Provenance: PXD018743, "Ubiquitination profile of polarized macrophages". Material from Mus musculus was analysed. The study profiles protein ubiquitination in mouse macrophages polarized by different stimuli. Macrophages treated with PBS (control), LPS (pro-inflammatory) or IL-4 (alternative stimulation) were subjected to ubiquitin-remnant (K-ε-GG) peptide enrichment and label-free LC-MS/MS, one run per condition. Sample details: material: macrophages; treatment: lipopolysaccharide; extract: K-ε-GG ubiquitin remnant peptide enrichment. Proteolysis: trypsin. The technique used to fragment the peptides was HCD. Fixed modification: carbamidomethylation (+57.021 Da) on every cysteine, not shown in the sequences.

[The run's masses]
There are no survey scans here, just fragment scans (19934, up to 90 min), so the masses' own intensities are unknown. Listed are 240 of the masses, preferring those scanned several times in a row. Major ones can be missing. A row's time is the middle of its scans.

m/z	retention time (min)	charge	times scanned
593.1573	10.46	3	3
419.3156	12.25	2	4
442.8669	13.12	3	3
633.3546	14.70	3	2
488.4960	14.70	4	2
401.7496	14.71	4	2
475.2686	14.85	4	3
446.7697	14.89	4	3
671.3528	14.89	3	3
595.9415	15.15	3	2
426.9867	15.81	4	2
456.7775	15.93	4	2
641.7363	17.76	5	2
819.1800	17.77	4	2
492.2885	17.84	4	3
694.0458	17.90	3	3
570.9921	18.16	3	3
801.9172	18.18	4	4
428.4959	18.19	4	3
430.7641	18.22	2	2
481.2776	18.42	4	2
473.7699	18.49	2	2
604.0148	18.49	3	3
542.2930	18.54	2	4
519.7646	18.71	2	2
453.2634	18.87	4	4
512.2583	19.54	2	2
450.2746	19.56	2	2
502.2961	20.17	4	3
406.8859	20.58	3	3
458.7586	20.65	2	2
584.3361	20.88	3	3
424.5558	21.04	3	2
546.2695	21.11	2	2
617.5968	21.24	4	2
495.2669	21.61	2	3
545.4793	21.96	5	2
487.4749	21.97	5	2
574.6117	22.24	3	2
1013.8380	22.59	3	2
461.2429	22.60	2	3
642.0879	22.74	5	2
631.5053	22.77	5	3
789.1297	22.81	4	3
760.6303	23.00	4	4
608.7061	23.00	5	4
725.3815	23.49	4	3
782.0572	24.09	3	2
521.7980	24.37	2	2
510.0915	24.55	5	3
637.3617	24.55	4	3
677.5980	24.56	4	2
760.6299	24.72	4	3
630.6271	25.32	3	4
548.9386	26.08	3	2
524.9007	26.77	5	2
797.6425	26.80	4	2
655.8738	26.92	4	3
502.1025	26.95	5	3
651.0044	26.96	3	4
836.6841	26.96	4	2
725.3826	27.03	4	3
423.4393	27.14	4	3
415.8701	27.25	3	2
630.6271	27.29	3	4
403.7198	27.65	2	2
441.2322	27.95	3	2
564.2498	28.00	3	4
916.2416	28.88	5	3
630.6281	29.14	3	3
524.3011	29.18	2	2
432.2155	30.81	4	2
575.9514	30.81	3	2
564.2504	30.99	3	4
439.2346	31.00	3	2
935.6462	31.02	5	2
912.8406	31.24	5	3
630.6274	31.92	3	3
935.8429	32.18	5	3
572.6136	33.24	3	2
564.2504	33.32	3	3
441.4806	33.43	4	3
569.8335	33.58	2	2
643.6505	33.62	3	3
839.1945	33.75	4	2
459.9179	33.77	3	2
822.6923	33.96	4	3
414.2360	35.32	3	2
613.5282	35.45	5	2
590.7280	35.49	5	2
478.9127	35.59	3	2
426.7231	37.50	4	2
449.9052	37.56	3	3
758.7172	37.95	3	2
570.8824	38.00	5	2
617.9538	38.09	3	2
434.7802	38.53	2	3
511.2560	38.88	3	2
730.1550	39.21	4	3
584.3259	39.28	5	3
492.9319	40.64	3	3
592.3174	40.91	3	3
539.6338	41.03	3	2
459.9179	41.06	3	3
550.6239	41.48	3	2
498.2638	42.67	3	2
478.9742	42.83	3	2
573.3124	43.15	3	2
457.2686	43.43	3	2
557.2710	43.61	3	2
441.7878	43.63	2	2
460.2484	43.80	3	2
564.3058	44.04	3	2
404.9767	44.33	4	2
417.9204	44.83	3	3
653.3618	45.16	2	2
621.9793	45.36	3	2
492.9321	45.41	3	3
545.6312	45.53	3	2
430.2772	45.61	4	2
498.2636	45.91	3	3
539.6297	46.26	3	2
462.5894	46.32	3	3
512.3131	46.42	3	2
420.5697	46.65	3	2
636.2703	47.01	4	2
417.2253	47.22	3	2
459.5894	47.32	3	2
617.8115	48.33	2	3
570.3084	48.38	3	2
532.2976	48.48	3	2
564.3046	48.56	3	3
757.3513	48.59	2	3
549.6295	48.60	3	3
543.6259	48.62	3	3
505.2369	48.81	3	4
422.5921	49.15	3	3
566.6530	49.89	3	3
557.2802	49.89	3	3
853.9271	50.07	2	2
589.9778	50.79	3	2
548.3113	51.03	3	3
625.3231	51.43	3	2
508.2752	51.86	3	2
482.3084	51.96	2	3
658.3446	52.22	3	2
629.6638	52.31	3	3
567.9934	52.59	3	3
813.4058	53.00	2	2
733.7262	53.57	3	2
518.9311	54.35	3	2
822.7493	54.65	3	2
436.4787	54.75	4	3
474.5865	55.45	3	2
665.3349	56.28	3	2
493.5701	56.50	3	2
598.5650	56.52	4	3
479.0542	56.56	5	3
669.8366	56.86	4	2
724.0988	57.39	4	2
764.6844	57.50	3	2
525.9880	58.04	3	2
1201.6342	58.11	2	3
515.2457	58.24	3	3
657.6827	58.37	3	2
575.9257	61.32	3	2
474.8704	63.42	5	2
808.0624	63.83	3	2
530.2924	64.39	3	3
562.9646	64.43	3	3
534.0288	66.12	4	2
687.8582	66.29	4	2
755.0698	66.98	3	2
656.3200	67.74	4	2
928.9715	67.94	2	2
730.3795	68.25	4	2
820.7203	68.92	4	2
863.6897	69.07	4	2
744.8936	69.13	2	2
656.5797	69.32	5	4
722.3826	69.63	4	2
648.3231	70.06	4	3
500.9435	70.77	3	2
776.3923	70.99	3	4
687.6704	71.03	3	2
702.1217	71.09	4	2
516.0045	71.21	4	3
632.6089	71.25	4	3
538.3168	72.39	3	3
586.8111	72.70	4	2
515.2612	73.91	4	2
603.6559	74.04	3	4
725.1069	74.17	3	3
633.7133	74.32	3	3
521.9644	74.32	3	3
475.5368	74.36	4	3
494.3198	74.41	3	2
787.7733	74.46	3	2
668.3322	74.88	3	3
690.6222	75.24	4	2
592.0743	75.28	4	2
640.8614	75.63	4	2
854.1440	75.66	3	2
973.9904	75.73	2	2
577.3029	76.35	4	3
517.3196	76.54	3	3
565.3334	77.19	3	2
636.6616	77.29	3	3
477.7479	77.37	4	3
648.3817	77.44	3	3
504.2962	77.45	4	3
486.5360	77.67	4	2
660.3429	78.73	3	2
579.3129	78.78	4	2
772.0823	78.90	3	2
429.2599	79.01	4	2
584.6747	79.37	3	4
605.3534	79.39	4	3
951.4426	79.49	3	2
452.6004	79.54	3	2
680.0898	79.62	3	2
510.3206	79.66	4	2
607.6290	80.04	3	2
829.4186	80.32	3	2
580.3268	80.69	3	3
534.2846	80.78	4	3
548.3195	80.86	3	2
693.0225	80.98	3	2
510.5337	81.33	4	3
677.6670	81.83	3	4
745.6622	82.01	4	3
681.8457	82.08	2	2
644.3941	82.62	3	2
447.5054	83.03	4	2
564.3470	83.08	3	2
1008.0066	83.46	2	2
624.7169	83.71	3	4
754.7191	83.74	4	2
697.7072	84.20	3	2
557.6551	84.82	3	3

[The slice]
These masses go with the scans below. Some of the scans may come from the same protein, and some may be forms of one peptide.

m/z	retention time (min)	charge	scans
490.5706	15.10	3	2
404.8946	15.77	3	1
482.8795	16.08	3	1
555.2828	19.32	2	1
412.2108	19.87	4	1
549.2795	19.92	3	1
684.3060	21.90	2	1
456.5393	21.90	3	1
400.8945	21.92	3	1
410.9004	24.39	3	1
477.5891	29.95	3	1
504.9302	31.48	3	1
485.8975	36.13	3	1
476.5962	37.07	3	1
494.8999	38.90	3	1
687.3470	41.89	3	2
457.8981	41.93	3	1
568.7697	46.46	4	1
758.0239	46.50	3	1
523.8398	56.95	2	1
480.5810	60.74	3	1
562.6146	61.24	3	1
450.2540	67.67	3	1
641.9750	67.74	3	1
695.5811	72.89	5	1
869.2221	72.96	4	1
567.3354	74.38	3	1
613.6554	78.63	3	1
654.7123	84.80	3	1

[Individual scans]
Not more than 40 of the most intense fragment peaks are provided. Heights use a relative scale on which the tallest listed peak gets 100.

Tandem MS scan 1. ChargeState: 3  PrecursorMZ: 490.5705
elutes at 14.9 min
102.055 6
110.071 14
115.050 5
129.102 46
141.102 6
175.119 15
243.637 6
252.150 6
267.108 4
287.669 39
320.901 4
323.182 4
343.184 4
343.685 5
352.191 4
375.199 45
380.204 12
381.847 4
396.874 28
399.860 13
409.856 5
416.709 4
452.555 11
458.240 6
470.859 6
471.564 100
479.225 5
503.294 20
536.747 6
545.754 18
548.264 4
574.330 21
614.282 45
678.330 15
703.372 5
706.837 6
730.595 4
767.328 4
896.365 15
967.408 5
Best hit: K(+114.04)HEEEEAKAER (prob. 99%)
Fragment annotation:
175.119  y1+ +R
375.199  y3+ +AE
503.294  y4+ +K
252.150  y4++
574.330  y5+ +A
287.669  y5++
703.372  y6+ +E
352.191  y6++
416.709  y7++ +E
545.754  y9++ +EE
614.282  y10++ +H
409.856  y10+++
380.204  b2+ +K(+114.04)H
767.328  b5+ +EEE
967.408  b7+ +EA
243.637  y4-NH3++
343.184  y6-H2O++
536.747  y9-H2O++
267.108  internal-HE
102.055  Imm-E
110.071  Imm-H

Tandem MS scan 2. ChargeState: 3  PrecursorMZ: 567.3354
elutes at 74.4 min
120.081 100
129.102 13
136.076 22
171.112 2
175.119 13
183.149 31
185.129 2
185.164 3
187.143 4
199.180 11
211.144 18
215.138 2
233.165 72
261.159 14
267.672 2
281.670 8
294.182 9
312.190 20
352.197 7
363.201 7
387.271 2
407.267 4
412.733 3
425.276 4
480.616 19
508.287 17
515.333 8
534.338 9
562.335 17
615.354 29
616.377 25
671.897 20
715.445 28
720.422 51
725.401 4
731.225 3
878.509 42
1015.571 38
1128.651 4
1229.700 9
Best hit: FLPITLHYVTQVIR (prob. 99%)
Fragment annotation:
175.119  y1+ +R
387.271  y3+ +VI
515.333  y4+ +Q
616.377  y5+ +T
715.445  y6+ +V
878.509  y7+ +Y
1015.571  y8+ +H
508.287  y8++
1128.651  y9+ +L
1229.700  y10+ +T
615.354  y10++
671.897  y11++ +I
720.422  y12++ +P
480.616  y12+++
261.159  b2+ +FL
233.165  a2+
183.149  internal-LP-CO
187.143  internal-IT-CO
211.144  internal-LP
215.138  internal-IT
294.182  internal-PIT-H2O
312.190  internal-PIT
352.197  internal-TLH
425.276  internal-LPIT
562.335  internal-PITLH
725.401  internal-PITLHY
120.081  Imm-F
136.076  Imm-Y

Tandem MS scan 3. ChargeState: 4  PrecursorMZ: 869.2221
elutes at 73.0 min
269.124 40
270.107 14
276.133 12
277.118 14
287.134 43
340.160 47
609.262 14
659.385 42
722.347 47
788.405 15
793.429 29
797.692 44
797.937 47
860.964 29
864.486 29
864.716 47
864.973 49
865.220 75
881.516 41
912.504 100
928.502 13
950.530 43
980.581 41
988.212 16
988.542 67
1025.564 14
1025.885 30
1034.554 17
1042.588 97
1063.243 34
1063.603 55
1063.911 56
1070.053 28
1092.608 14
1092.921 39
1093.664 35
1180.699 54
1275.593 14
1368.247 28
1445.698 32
Best hit: QASPQNLGSSGLLHPQMSPLLHSLVGQHILSVK (prob. 90%)
Fragment annotation:
881.516  y8+
980.581  y9+ +V
1093.664  y10+ +L
1180.699  y11+ +S
659.385  y12++ +H
1042.588  y19++
864.486  y24+++
1368.247  y26++ +GS
912.504  y26+++
988.212  y28+++ +NL
1063.243  y30+++ +PQ
797.692  y30++++
287.134  b3+ +QAS
269.124  b3-H2O+
270.107  b3-NH3+
609.262  b6-NH3+
722.347  b7-NH3+
1070.053  b21-H2O++
864.716  parent-H2O++++
864.973  parent-NH3++++
340.160  internal-PQN
797.937  y30++++ isotope
865.220  parent-NH3++++ isotope

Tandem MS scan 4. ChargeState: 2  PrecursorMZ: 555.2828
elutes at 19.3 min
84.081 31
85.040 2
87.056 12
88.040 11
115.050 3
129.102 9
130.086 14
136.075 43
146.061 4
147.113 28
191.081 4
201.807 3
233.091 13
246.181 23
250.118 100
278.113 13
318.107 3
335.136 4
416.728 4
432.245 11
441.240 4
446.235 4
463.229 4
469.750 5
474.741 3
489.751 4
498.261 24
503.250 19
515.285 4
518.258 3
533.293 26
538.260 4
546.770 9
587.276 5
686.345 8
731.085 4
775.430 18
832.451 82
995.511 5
Best hit: NYGK(+114.04)TGEVK (prob. 99%)
Fragment annotation:
147.113  y1+ +K
246.181  y2+ +V
432.245  y4+ +GE
533.293  y5+ +T
775.430  y6+ +K(+114.04)
832.451  y7+ +G
416.728  y7++
995.511  y8+ +Y
498.261  y8++
278.113  b2+ +NY
335.136  b3+ +G
129.102  y1-H2O+
130.086  y1-NH3+
515.285  y5-H2O+
489.751  y8-NH3++
318.107  b3-NH3+
87.056  a1+
250.118  a2+
546.770  parent-NH3++
463.229  internal-YGK(+114.04)
84.081  Imm-K-NH3
136.075  Imm-Y

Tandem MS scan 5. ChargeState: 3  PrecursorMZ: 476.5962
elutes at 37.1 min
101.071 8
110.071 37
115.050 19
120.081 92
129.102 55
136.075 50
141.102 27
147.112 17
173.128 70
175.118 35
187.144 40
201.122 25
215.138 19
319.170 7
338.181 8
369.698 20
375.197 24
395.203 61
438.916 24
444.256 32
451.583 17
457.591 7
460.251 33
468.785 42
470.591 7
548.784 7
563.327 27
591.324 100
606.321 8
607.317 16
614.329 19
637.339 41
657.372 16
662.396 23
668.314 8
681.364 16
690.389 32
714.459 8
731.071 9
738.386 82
Best hit: RLSSFVTK(+114.04)GYR (prob. 99%)
Fragment annotation:
175.118  y1+ +R
338.181  y2+ +Y
395.203  y3+ +G
637.339  y4+ +K(+114.04)
319.170  y4++
738.386  y5+ +T
369.698  y5++
444.256  b4+
591.324  b5+ +F
690.389  b6+ +V
563.327  a5+
662.396  a6+
470.591  parent-H2O+++
173.128  internal-LS-CO
201.122  internal-LS
120.081  Imm-F
136.075  Imm-Y

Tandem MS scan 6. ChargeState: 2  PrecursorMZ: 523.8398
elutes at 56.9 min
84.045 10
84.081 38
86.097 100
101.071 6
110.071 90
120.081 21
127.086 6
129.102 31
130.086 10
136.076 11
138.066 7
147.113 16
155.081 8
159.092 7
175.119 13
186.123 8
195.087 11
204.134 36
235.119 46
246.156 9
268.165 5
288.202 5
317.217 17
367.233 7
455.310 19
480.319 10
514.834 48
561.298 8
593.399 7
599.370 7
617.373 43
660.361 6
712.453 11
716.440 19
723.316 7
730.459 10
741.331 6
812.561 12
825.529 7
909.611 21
Best hit: HPGLVLILGK (prob. 99%)
Fragment annotation:
147.113  y1+ +K
204.134  y2+ +G
317.217  y3+ +L
812.561  y8+
909.611  y9+ +P
455.310  y9++
235.119  b2+ +HP
617.373  b6+
730.459  b7+ +I
129.102  y1-H2O+
130.086  y1-NH3+
186.123  y2-H2O+
599.370  b6-H2O+
712.453  b7-H2O+
825.529  b8-H2O+
514.834  parent-H2O++
127.086  internal-PG-CO
155.081  internal-PG
268.165  internal-PGL
367.233  internal-PGLV
480.319  internal-PGLVL
593.399  internal-PGLVLI
84.081  Imm-K-NH3
86.097  Imm-L/I
110.071  Imm-H

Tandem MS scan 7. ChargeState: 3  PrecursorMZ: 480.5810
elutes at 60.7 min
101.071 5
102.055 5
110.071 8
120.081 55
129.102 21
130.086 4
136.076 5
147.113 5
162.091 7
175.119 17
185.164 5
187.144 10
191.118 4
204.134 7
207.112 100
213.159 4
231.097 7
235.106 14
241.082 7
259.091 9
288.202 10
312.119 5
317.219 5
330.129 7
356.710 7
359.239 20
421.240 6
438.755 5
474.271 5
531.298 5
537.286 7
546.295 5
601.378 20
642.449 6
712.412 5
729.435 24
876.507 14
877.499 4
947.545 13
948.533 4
Best hit: SFEEAFQK(+114.04)ALR (prob. 99%)
Fragment annotation:
175.119  y1+ +R
288.202  y2+ +L
359.239  y3+ +A
601.378  y4+ +K(+114.04)
729.435  y5+ +Q
876.507  y6+ +F
438.755  y6++
947.545  y7+ +A
474.271  y7++
235.106  b2+ +SF
712.412  y5-NH3+
356.710  y5-NH3++
207.112  a2+
231.097  internal-EE-CO
241.082  internal-EE-H2O
259.091  internal-EE
312.119  internal-EEA-H2O
330.129  internal-EEA
101.071  Imm-Q
102.055  Imm-E
120.081  Imm-F

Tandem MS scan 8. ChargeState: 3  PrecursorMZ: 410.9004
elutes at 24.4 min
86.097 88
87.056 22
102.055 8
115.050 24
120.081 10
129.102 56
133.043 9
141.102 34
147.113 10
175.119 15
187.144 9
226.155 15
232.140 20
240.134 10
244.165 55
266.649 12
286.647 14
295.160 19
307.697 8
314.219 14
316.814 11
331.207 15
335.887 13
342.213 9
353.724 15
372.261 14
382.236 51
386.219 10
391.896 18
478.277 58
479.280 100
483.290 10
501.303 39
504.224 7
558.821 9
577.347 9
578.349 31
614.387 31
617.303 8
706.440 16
Best hit: CK(+114.04)TLLEKPK (prob. 99%)
Fragment annotation:
147.113  y1+ +K
244.165  y2+ +P
372.261  y3+ +K
501.303  y4+ +E
614.387  y5+ +L
307.697  y5++
504.224  b3+ +CK(+114.04)T
617.303  b4+ +L
129.102  y1-H2O+
226.155  y2-H2O+
483.290  y4-H2O+
133.043  a1+
86.097  Imm-L/I
102.055  Imm-E

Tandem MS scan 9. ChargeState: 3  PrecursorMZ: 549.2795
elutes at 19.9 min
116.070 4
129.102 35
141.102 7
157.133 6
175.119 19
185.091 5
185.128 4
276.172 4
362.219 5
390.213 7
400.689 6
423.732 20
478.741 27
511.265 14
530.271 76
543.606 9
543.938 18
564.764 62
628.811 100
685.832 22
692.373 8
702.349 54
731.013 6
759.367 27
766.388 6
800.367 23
Best hit: KFK(+114.04)GDRPPCSPSR (prob. 90%); K(+114.04)FKGDRPPCSPSR (prob. 5%)
The site of the modification is ambiguous.
Fragment annotation (best match):
175.119  y1+ +R
800.367  y7+
400.689  y7++
478.741  y8++ +R
564.764  y10++ +GD
685.832  y11++ +K(+114.04)
759.367  y12++ +F
276.172  b2+ +KF
423.732  b6++
543.606  parent-NH3+++

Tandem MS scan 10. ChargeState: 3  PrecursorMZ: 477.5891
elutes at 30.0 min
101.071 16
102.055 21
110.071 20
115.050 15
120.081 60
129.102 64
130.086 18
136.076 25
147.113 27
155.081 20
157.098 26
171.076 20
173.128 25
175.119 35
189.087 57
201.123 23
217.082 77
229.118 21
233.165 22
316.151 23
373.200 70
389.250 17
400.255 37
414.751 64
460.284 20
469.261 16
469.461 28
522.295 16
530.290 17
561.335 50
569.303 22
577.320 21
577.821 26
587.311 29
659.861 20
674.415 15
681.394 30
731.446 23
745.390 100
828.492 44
Best hit: SEVESAPGLTAK(+114.04)K (prob. 99%)
Fragment annotation:
147.113  y1+ +K
389.250  y2+ +K(+114.04)
460.284  y3+ +A
561.335  y4+ +T
674.415  y5+ +L
731.446  y6+ +G
828.492  y7+ +P
414.751  y7++
217.082  b2+ +SE
316.151  b3+ +V
129.102  y1-H2O+
130.086  y1-NH3+
189.087  a2+
102.055  Imm-E

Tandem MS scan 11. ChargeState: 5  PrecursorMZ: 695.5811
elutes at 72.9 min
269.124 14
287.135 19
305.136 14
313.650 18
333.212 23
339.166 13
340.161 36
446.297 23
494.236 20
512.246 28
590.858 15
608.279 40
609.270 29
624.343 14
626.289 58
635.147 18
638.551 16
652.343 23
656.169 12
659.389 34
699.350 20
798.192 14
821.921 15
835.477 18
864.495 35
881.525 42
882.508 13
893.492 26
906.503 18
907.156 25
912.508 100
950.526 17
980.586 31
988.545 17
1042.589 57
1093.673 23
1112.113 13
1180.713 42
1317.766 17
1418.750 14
The same neutral mass as scan 3, at another charge and at about the same time. The peaks in common include scan 3's b3+, y8+, y9+, y10+, y11+, y12++, y19++ and y26+++.
Best hit: QASPQNLGSSGLLHPQMSPLLHSLVGQHILSVK (prob. 90%)
Fragment annotation:
333.212  y3+ +SVK
446.297  y4+ +L
881.525  y8+
980.586  y9+ +V
1093.673  y10+ +L
1180.713  y11+ +S
590.858  y11++
1317.766  y12+ +H
659.389  y12++
1042.589  y19++
835.477  y23+++
893.492  y25+++ +SS
912.508  y26+++ +G
287.135  b3+ +QAS
512.246  b5+ +PQ
626.289  b6+ +N
269.124  b3-H2O+
494.236  b5-H2O+
608.279  b6-H2O+
609.270  b6-NH3+
340.161  internal-PQN

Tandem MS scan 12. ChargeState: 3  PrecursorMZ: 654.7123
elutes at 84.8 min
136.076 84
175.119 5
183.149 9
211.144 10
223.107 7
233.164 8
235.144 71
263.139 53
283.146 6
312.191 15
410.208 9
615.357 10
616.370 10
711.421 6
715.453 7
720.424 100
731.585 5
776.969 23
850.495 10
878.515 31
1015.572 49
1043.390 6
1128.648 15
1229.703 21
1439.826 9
Compared with scan 2, the neutral mass is about 262.13 Da heavier. The peaks in common include that scan's y5+, y6+, y7+, y8+, y9+, y10+, y10++ and y12++.
Best hit: VYFLPITLHYVTQVIR (prob. 99%)
Fragment annotation:
175.119  y1+ +R
616.370  y5+
715.453  y6+ +V
878.515  y7+ +Y
1015.572  y8+ +H
1128.648  y9+ +L
1229.703  y10+ +T
615.357  y10++
1439.826  y12+ +PI
720.424  y12++
776.969  y13++ +L
850.495  y14++ +F
263.139  b2+ +VY
410.208  b3+ +F
711.421  y12-H2O++
235.144  a2+
183.149  internal-LP-CO
211.144  internal-LP
312.191  internal-PIT
136.076  Imm-Y

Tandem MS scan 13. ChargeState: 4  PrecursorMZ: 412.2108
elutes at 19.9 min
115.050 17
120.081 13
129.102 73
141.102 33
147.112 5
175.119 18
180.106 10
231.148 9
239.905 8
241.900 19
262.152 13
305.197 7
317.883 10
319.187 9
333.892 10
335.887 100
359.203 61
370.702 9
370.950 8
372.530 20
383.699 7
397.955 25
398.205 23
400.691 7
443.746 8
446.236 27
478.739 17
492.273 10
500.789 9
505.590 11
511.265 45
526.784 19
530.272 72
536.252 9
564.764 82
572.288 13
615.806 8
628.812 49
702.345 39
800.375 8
Same neutral mass as scan 9, at another charge and at about the same time. A modification may sit on another residue here, which would move the fragments between the two sites. Recurring here: that scan's y1+, y7+, y7++, y8++ and y10++.
Best hit: K(+114.04)FKGDRPPCSPSR (prob. 80%); KFK(+114.04)GDRPPCSPSR (prob. 20%)
The site of the modification is ambiguous.
Fragment annotation (best match):
175.119  y1+ +R
262.152  y2+ +S
359.203  y3+ +P
180.106  y3++
446.236  y4+ +S
800.375  y7+ +PPC
400.691  y7++
478.739  y8++ +R
536.252  y9++ +D
564.764  y10++ +G
628.812  y11++ +K
702.345  y12++ +F
120.081  Imm-F

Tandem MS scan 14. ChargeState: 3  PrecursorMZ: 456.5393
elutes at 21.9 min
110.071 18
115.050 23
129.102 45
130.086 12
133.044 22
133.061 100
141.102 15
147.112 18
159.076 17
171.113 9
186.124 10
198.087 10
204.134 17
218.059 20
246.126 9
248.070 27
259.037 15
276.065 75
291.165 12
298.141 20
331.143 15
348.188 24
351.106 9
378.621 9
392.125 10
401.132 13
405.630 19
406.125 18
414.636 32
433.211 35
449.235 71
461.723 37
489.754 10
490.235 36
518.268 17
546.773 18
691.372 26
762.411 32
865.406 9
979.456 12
Best hit: DCLGCAK(+114.04)TGSGK (prob. 99%)
Fragment annotation:
147.112  y1+ +K
204.134  y2+ +G
291.165  y3+ +S
348.188  y4+ +G
449.235  y5+ +T
691.372  y6+ +K(+114.04)
762.411  y7+ +A
461.723  y8++ +C
979.456  y9+ +G
490.235  y9++
546.773  y10++ +L
276.065  b2+ +DC
129.102  y1-H2O+
130.086  y1-NH3+
186.124  y2-H2O+
248.070  a2+
159.076  internal-TG
171.113  internal-LG
218.059  internal-GC
331.143  internal-CLG
133.044  Imm-C(cam)

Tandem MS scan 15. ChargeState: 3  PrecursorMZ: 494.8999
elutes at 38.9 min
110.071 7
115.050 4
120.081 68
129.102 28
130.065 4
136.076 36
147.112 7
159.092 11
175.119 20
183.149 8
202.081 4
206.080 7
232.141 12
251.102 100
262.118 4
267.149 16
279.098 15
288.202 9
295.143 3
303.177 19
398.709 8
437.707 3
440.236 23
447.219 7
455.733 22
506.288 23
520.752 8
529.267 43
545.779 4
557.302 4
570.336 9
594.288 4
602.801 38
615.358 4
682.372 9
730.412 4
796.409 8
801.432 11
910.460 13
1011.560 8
Best hit: DYFFNNK(+114.04)HAGR (prob. 99%)
Fragment annotation:
175.119  y1+ +R
232.141  y2+ +G
303.177  y3+ +A
440.236  y4+ +H
682.372  y5+ +K(+114.04)
796.409  y6+ +N
398.709  y6++
910.460  y7+ +N
455.733  y7++
529.267  y8++ +F
602.801  y9++ +F
279.098  b2+ +DY
447.219  y7-NH3++
520.752  y8-NH3++
594.288  y9-NH3++
251.102  a2+
262.118  internal-FN
267.149  internal-FF-CO
295.143  internal-FF
110.071  Imm-H
120.081  Imm-F
136.076  Imm-Y

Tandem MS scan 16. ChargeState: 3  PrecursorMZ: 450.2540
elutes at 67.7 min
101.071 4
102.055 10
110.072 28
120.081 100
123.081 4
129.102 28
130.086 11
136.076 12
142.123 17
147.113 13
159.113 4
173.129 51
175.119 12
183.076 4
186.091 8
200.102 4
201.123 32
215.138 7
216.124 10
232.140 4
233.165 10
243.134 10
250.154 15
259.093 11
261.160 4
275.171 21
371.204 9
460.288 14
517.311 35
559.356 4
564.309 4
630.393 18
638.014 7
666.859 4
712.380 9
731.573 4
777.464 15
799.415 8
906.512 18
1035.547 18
Best hit: LSLEEFIK(+114.04)GAK (prob. 99%)
Fragment annotation:
147.113  y1+ +K
275.171  y3+ +GA
517.311  y4+ +K(+114.04)
630.393  y5+ +I
777.464  y6+ +F
906.512  y7+ +E
1035.547  y8+ +E
201.123  b2+ +LS
129.102  y1-H2O+
130.086  y1-NH3+
173.129  a2+
215.138  internal-LE-CO
233.165  internal-FI-CO
243.134  internal-LE
259.093  internal-EE
261.160  internal-FI
371.204  internal-K(+114.04)GA
102.055  Imm-E
120.081  Imm-F

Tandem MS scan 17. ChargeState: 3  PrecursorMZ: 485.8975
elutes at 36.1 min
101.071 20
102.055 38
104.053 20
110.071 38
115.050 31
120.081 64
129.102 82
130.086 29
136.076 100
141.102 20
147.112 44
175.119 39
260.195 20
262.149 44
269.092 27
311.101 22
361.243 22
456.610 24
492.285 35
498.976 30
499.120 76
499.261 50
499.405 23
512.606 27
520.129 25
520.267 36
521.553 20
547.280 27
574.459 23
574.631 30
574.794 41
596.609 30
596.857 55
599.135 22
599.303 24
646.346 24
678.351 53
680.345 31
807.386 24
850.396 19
Best hit: QDYK(+114.04)EGEMTLK (prob. 99%)
Fragment annotation:
147.112  y1+ +K
260.195  y2+ +L
361.243  y3+ +T
492.285  y4+ +M
678.351  y6+ +GE
807.386  y7+ +E
129.102  y1-H2O+
130.086  y1-NH3+
101.071  a1+
102.055  Imm-E
104.053  Imm-M
136.076  Imm-Y

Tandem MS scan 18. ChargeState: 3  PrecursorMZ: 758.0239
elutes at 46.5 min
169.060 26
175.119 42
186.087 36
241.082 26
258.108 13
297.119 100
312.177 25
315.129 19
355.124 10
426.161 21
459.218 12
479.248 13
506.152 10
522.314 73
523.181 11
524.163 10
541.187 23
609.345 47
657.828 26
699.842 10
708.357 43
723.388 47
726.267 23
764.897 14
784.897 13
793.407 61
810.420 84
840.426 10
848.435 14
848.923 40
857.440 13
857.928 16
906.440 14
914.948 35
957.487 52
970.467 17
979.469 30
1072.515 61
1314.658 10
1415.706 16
Best hit: EGQEDQGLTK(+114.04)DFSNSPLHR (prob. 99%)
Fragment annotation:
175.119  y1+ +R
312.177  y2+ +H
522.314  y4+ +PL
609.345  y5+ +S
723.388  y6+ +N
810.420  y7+ +S
957.487  y8+ +F
479.248  y8++
1072.515  y9+ +D
1314.658  y10+ +K(+114.04)
657.828  y10++
1415.706  y11+ +T
708.357  y11++
764.897  y12++ +L
793.407  y13++ +G
857.440  y14++ +Q
914.948  y15++ +D
979.469  y16++ +E
315.129  b3+ +EGQ
699.842  y11-NH3++
784.897  y13-NH3++
848.435  y14-H2O++
848.923  y14-NH3++
906.440  y15-NH3++
970.467  y16-H2O++
169.060  b2-H2O+
297.119  b3-H2O+
426.161  b4-H2O+
541.187  b5-H2O+
726.267  b7-H2O+
186.087  internal-GQ
258.108  internal-QE
459.218  internal-TK(+114.04)D

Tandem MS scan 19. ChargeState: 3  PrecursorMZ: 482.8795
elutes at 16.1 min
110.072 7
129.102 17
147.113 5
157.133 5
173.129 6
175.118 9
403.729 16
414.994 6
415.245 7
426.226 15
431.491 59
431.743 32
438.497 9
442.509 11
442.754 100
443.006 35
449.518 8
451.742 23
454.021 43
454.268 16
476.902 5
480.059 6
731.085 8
Best hit: unidentified

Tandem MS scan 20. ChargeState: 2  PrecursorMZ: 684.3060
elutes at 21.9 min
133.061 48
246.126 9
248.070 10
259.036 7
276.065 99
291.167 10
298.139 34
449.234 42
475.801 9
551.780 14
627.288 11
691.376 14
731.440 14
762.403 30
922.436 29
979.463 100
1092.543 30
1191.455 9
The same neutral mass as scan 14, in a different charge state and at about the same time. Shared peaks include scan 14's b2+, y3+, y5+, y6+, y7+ and y9+.
Best hit: DCLGCAK(+114.04)TGSGK (prob. 99%)
Fragment annotation:
291.167  y3+ +SGK
449.234  y5+ +TG
691.376  y6+ +K(+114.04)
762.403  y7+ +A
922.436  y8+ +C
979.463  y9+ +G
1092.543  y10+ +L
276.065  b2+ +DC
248.070  a2+

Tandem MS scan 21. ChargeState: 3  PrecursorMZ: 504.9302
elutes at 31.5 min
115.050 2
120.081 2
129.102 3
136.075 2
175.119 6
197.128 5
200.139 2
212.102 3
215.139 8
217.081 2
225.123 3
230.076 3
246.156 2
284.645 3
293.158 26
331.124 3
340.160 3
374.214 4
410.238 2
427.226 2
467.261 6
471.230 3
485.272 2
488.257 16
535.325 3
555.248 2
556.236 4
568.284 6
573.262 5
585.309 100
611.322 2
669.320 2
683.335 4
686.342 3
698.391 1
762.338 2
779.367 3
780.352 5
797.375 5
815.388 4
Best hit: ELK(+114.04)TDNLPNQAR (prob. 99%)
Fragment annotation:
175.119  y1+ +R
246.156  y2+ +A
374.214  y3+ +Q
488.257  y4+ +N
585.309  y5+ +P
293.158  y5++
698.391  y6+ +L
485.272  b3+ +ELK(+114.04)
815.388  b6+ +TDN
471.230  y4-NH3+
568.284  y5-NH3+
284.645  y5-NH3++
225.123  b2-H2O+
467.261  b3-H2O+
683.335  b5-H2O+
797.375  b6-H2O+
215.139  a2+
212.102  internal-PN
217.081  internal-TD
230.076  internal-DN
331.124  internal-TDN
340.160  internal-PNQ
573.262  internal-K(+114.04)TDN

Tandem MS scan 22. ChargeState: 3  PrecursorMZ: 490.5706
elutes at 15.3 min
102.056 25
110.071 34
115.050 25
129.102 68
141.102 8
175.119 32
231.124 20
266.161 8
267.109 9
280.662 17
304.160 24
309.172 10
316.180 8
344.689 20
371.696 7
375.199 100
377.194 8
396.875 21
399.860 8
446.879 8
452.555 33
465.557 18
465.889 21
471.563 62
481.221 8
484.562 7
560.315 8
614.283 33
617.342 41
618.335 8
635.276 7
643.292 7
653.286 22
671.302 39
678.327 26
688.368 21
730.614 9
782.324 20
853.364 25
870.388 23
Best hit: KHEEEEAK(+114.04)AER (prob. 99%)
Fragment annotation:
175.119  y1+ +R
304.160  y2+ +E
375.199  y3+ +A
617.342  y4+ +K(+114.04)
309.172  y4++
688.368  y5+ +A
344.689  y5++
671.302  y10++
266.161  b2+ +KH
653.286  b5+ +EEE
782.324  b6+ +E
853.364  b7+ +A
377.194  b3-H2O+
635.276  b5-H2O+
484.562  parent-H2O+++
267.109  internal-HE
102.056  Imm-E
110.071  Imm-H

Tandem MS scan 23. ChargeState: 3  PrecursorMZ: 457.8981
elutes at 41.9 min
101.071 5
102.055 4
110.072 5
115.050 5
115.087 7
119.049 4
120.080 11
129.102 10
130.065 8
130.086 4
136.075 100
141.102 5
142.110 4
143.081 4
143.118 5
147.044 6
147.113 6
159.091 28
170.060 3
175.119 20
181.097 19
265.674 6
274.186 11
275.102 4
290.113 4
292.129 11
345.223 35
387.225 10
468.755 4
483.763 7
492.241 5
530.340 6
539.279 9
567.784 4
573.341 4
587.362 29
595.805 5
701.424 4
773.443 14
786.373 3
Best hit: YQGSYWK(+114.04)AVR (prob. 99%)
Fragment annotation:
175.119  y1+ +R
274.186  y2+ +V
345.223  y3+ +A
587.362  y4+ +K(+114.04)
773.443  y5+ +W
387.225  y5++
468.755  y6++ +Y
292.129  b2+ +YQ
595.805  y9-H2O++
275.102  b2-NH3+
101.071  Imm-Q
136.075  Imm-Y
159.091  Imm-W

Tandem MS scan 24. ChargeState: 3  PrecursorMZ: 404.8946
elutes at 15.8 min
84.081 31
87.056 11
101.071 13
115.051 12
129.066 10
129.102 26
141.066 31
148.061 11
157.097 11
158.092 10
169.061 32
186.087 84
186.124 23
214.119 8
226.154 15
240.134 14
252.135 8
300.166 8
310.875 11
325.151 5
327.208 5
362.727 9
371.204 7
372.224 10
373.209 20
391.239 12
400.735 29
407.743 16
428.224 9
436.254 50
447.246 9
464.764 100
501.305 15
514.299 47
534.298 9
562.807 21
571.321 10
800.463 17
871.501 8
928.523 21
Best hit: ANVGAGK(+114.04)KPKE (prob. 95%)
Fragment annotation:
148.061  y1+ +E
373.209  y3+ +PK
501.305  y4+ +K
372.224  y5++ +K(+114.04)
800.463  y6+ +G
400.735  y6++
871.501  y7+ +A
436.254  y7++
928.523  y8+ +G
464.764  y8++
514.299  y9++ +V
571.321  y10++ +N
186.087  b2+ +AN
562.807  y10-NH3++
169.061  b2-NH3+
325.151  b4-NH3+
158.092  a2+
101.071  internal-GA-CO
129.066  internal-GA
129.102  internal-VG-CO
157.097  internal-VG
186.124  internal-NV-CO
214.119  internal-NV
226.154  internal-KP
300.166  internal-GK(+114.04)
371.204  internal-AGK(+114.04)
428.224  internal-GAGK(+114.04)
84.081  Imm-K-NH3
87.056  Imm-N

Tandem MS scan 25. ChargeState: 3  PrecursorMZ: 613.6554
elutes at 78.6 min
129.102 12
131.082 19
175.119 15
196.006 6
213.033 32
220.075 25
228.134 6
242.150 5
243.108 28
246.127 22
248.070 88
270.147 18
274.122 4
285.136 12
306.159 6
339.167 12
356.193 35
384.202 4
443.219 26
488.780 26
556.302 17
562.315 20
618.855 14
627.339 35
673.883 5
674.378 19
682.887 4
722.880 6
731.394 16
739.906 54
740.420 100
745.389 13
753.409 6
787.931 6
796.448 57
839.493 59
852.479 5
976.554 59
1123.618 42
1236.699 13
Best hit: SCLNQLFHVLALHMR (prob. 99%)
Fragment annotation:
175.119  y1+ +R
306.159  y2+ +M
443.219  y3+ +H
556.302  y4+ +L
627.339  y5+ +A
740.420  y6+ +L
839.493  y7+ +V
976.554  y8+ +H
488.780  y8++
1123.618  y9+ +F
562.315  y9++
1236.699  y10+ +L
618.855  y10++
682.887  y11++ +Q
739.906  y12++ +N
796.448  y13++ +L
248.070  b2+ +SC
674.378  y11-NH3++
731.394  y12-NH3++
787.931  y13-NH3++
220.075  a2+
228.134  internal-LN
242.150  internal-QL
243.108  internal-NQ
246.127  internal-CL-CO
274.122  internal-CL
285.136  internal-FH
356.193  internal-LNQ
384.202  internal-FHV

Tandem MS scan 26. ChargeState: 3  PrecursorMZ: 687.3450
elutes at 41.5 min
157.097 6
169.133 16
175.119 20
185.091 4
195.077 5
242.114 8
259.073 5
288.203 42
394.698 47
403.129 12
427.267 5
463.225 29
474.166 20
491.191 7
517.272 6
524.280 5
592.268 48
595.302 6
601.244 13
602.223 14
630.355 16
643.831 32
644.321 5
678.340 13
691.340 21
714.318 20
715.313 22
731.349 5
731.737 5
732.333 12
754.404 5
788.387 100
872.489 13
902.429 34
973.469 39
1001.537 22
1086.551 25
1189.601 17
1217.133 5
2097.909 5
Best hit: QM(+15.99)SGAQIK(+114.04)IANPVEGSSGR (prob. 99%)
Fragment annotation:
175.119  y1+ +R
463.225  y5+
592.268  y6+ +E
691.340  y7+ +V
788.387  y8+ +P
394.698  y8++
902.429  y9+ +N
973.469  y10+ +A
1086.551  y11+ +I
491.191  b5+
732.333  b7+ +QI
259.073  b2-NH3+
403.129  b4-NH3+
474.166  b5-NH3+
601.244  b6-H2O+
602.223  b6-NH3+
714.318  b7-H2O+
715.313  b7-NH3+
427.267  internal-K(+114.04)IA

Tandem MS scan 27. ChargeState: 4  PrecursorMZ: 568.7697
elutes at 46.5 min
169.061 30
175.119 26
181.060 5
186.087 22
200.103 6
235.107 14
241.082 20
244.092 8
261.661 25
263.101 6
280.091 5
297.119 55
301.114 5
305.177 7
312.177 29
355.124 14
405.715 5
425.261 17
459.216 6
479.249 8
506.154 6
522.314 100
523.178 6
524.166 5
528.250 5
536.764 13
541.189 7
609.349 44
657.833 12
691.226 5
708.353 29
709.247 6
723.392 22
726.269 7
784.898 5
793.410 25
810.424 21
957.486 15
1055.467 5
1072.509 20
Same neutral mass as scan 18, at another charge and at about the same time. The peaks in common include scan 18's y6+, y7+, y8+, y8++, y9+, y10++, y11++ and y13++.
Best hit: EGQEDQGLTK(+114.04)DFSNSPLHR (prob. 99%)
Fragment annotation:
175.119  y1+ +R
312.177  y2+ +H
425.261  y3+ +L
522.314  y4+ +P
261.661  y4++
609.349  y5+ +S
305.177  y5++
723.392  y6+ +N
810.424  y7+ +S
405.715  y7++
957.486  y8+ +F
479.249  y8++
1072.509  y9+ +D
536.764  y9++
657.833  y10++ +K(+114.04)
708.353  y11++ +T
793.410  y13++ +GL
528.250  y9-NH3++
784.898  y13-NH3++
169.061  b2-H2O+
297.119  b3-H2O+
541.189  b5-H2O+
726.269  b7-H2O+
186.087  internal-GQ
235.107  internal-FS
244.092  internal-DQ
263.101  internal-DF
301.114  internal-DQG
459.216  internal-TK(+114.04)D

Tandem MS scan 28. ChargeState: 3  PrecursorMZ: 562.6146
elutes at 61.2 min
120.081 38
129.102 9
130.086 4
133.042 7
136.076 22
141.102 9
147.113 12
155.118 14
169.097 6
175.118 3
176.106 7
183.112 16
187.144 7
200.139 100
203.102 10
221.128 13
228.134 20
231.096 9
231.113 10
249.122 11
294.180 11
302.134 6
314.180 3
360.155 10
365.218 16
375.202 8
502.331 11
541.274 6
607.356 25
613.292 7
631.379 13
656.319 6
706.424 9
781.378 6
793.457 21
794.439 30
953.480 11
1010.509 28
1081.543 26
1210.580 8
Best hit: NLFTEAGCSVK(+114.04)AFK (prob. 99%)
Fragment annotation:
147.113  y1+ +K
294.180  y2+ +F
365.218  y3+ +A
183.112  y3++
607.356  y4+ +K(+114.04)
706.424  y5+ +V
793.457  y6+ +S
953.480  y7+ +C
1010.509  y8+ +G
1081.543  y9+ +A
541.274  y9++
1210.580  y10+ +E
656.319  y11++ +T
228.134  b2+ +NL
375.202  b3+ +F
129.102  y1-H2O+
130.086  y1-NH3+
200.139  a2+
203.102  internal-TE-CO
221.128  internal-FT-CO
231.096  internal-TE
231.113  internal-FT-H2O
249.122  internal-FT
302.134  internal-TEA
314.180  internal-K(+114.04)A
120.081  Imm-F
133.042  Imm-C(cam)

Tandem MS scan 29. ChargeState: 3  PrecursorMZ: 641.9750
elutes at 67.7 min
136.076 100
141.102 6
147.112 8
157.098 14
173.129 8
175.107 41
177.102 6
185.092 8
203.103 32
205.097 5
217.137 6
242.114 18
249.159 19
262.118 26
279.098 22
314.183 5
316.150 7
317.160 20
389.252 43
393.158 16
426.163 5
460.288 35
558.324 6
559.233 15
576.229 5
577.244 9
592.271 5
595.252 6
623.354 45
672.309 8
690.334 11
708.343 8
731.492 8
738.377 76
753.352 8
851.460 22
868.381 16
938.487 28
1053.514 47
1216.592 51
Best hit: TTGFGMIYDSLDYAK(+114.04)K (prob. 99%)
Fragment annotation:
147.112  y1+ +K
389.252  y2+ +K(+114.04)
460.288  y3+ +A
623.354  y4+ +Y
738.377  y5+ +D
851.460  y6+ +L
938.487  y7+ +S
1053.514  y8+ +D
1216.592  y9+ +Y
203.103  b2+ +TT
595.252  b6+
708.343  b7+ +I
185.092  b2-H2O+
242.114  b3-H2O+
577.244  b6-H2O+
690.334  b7-H2O+
175.107  a2+
177.102  internal-GF-CO
205.097  internal-GF
262.118  internal-GFG
279.098  internal-YD
314.183  internal-AK(+114.04)
316.150  internal-DSL
393.158  internal-GFGM
592.271  internal-DYAK(+114.04)
136.076  Imm-Y

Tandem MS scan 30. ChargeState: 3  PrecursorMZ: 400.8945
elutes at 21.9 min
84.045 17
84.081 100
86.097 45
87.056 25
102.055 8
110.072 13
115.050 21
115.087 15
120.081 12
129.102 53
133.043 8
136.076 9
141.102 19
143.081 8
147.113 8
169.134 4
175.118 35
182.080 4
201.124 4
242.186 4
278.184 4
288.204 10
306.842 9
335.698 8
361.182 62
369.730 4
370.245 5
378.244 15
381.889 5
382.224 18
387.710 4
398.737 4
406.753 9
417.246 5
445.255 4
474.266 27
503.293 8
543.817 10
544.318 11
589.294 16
Best hit: KLQK(+114.04)DLGER (prob. 95%)
Fragment annotation:
175.118  y1+ +R
361.182  y3+ +GE
474.266  y4+ +L
589.294  y5+ +D
242.186  b2+ +KL
370.245  b3+ +Q
84.045  Imm-E-H2O
84.081  Imm-K-NH3
86.097  Imm-L/I
102.055  Imm-E

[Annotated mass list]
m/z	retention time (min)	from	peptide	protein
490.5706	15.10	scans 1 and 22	KHEEEEAK(+114.04)AER	Psma4
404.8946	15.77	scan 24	ANVGAGK(+114.04)KPKE	Rps24
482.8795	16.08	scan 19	unknown	-
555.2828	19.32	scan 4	NYGK(+114.04)TGEVK	Spi1
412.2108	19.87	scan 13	K(+114.04)FKGDRPPCSPSR (site uncertain)	Ptbp3
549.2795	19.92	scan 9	KFK(+114.04)GDRPPCSPSR (site uncertain)	Ptbp3
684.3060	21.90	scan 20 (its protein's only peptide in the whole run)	DCLGCAK(+114.04)TGSGK	Ddx49 (rests on one peptide)
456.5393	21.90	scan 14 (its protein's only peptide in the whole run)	DCLGCAK(+114.04)TGSGK	Ddx49 (rests on one peptide)
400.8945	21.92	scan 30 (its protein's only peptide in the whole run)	KLQK(+114.04)DLGER	Med12 (rests on one peptide)
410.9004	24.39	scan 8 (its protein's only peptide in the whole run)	CK(+114.04)TLLEKPK	Casp7 (rests on one peptide)
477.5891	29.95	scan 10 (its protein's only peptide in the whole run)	SEVESAPGLTAK(+114.04)K	Hook2 (rests on one peptide)
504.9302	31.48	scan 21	ELK(+114.04)TDNLPNQAR	Ptbp3
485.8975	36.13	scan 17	QDYK(+114.04)EGEMTLK	Psma4
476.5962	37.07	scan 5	RLSSFVTK(+114.04)GYR	Cad
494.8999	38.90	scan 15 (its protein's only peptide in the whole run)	DYFFNNK(+114.04)HAGR	Tubgcp6 (rests on one peptide)
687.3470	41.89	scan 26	QM(+15.99)SGAQIK(+114.04)IANPVEGSSGR	Pcbp1
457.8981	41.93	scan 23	YQGSYWK(+114.04)AVR	Sting1
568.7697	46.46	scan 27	EGQEDQGLTK(+114.04)DFSNSPLHR	Ptbp3
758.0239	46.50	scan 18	EGQEDQGLTK(+114.04)DFSNSPLHR	Ptbp3
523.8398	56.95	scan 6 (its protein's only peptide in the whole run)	HPGLVLILGK	Arid1b (rests on one peptide)
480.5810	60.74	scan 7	SFEEAFQK(+114.04)ALR	Cad
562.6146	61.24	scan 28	NLFTEAGCSVK(+114.04)AFK	Ptbp3
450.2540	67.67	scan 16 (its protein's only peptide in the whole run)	LSLEEFIK(+114.04)GAK	Hpcal1 (rests on one peptide)
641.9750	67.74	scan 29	TTGFGMIYDSLDYAK(+114.04)K	Rps24
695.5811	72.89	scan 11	QASPQNLGSSGLLHPQMSPLLHSLVGQHILSVK	Cad
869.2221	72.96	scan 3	QASPQNLGSSGLLHPQMSPLLHSLVGQHILSVK	Cad
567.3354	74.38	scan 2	FLPITLHYVTQVIR	Cad
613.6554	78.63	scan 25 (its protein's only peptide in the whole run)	SCLNQLFHVLALHMR	Ubr3 (rests on one peptide)
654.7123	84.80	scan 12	VYFLPITLHYVTQVIR	Cad

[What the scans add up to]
- Scans 1, 17 and 22: 2 peptides of Proteasome subunit alpha type-4 (Psma4, Q9R1P0). These scans cover residues 177-187 and 239-249 of its 261 residues.
- Scans 2, 3, 5, 7, 11 and 12: 5 peptides of Multifunctional protein CAD (Cad, B2RQC6). These scans cover residues 450-465, 771-781, 1404-1414 and 1898-1930 of its 2225 residues.
- Scans 9, 13, 18, 21, 27 and 28: 4 peptides of Polypyrimidine tract-binding protein 3 (Ptbp3, Q8BHD7). These scans cover residues 18-30, 106-117, 411-429 and 464-477 of its 523 residues.
- Scans 24 and 29: 2 peptides of Small ribosomal subunit protein eS24 (Rps24, P62849). These scans cover residues 69-84 and 123-133 of its 133 residues.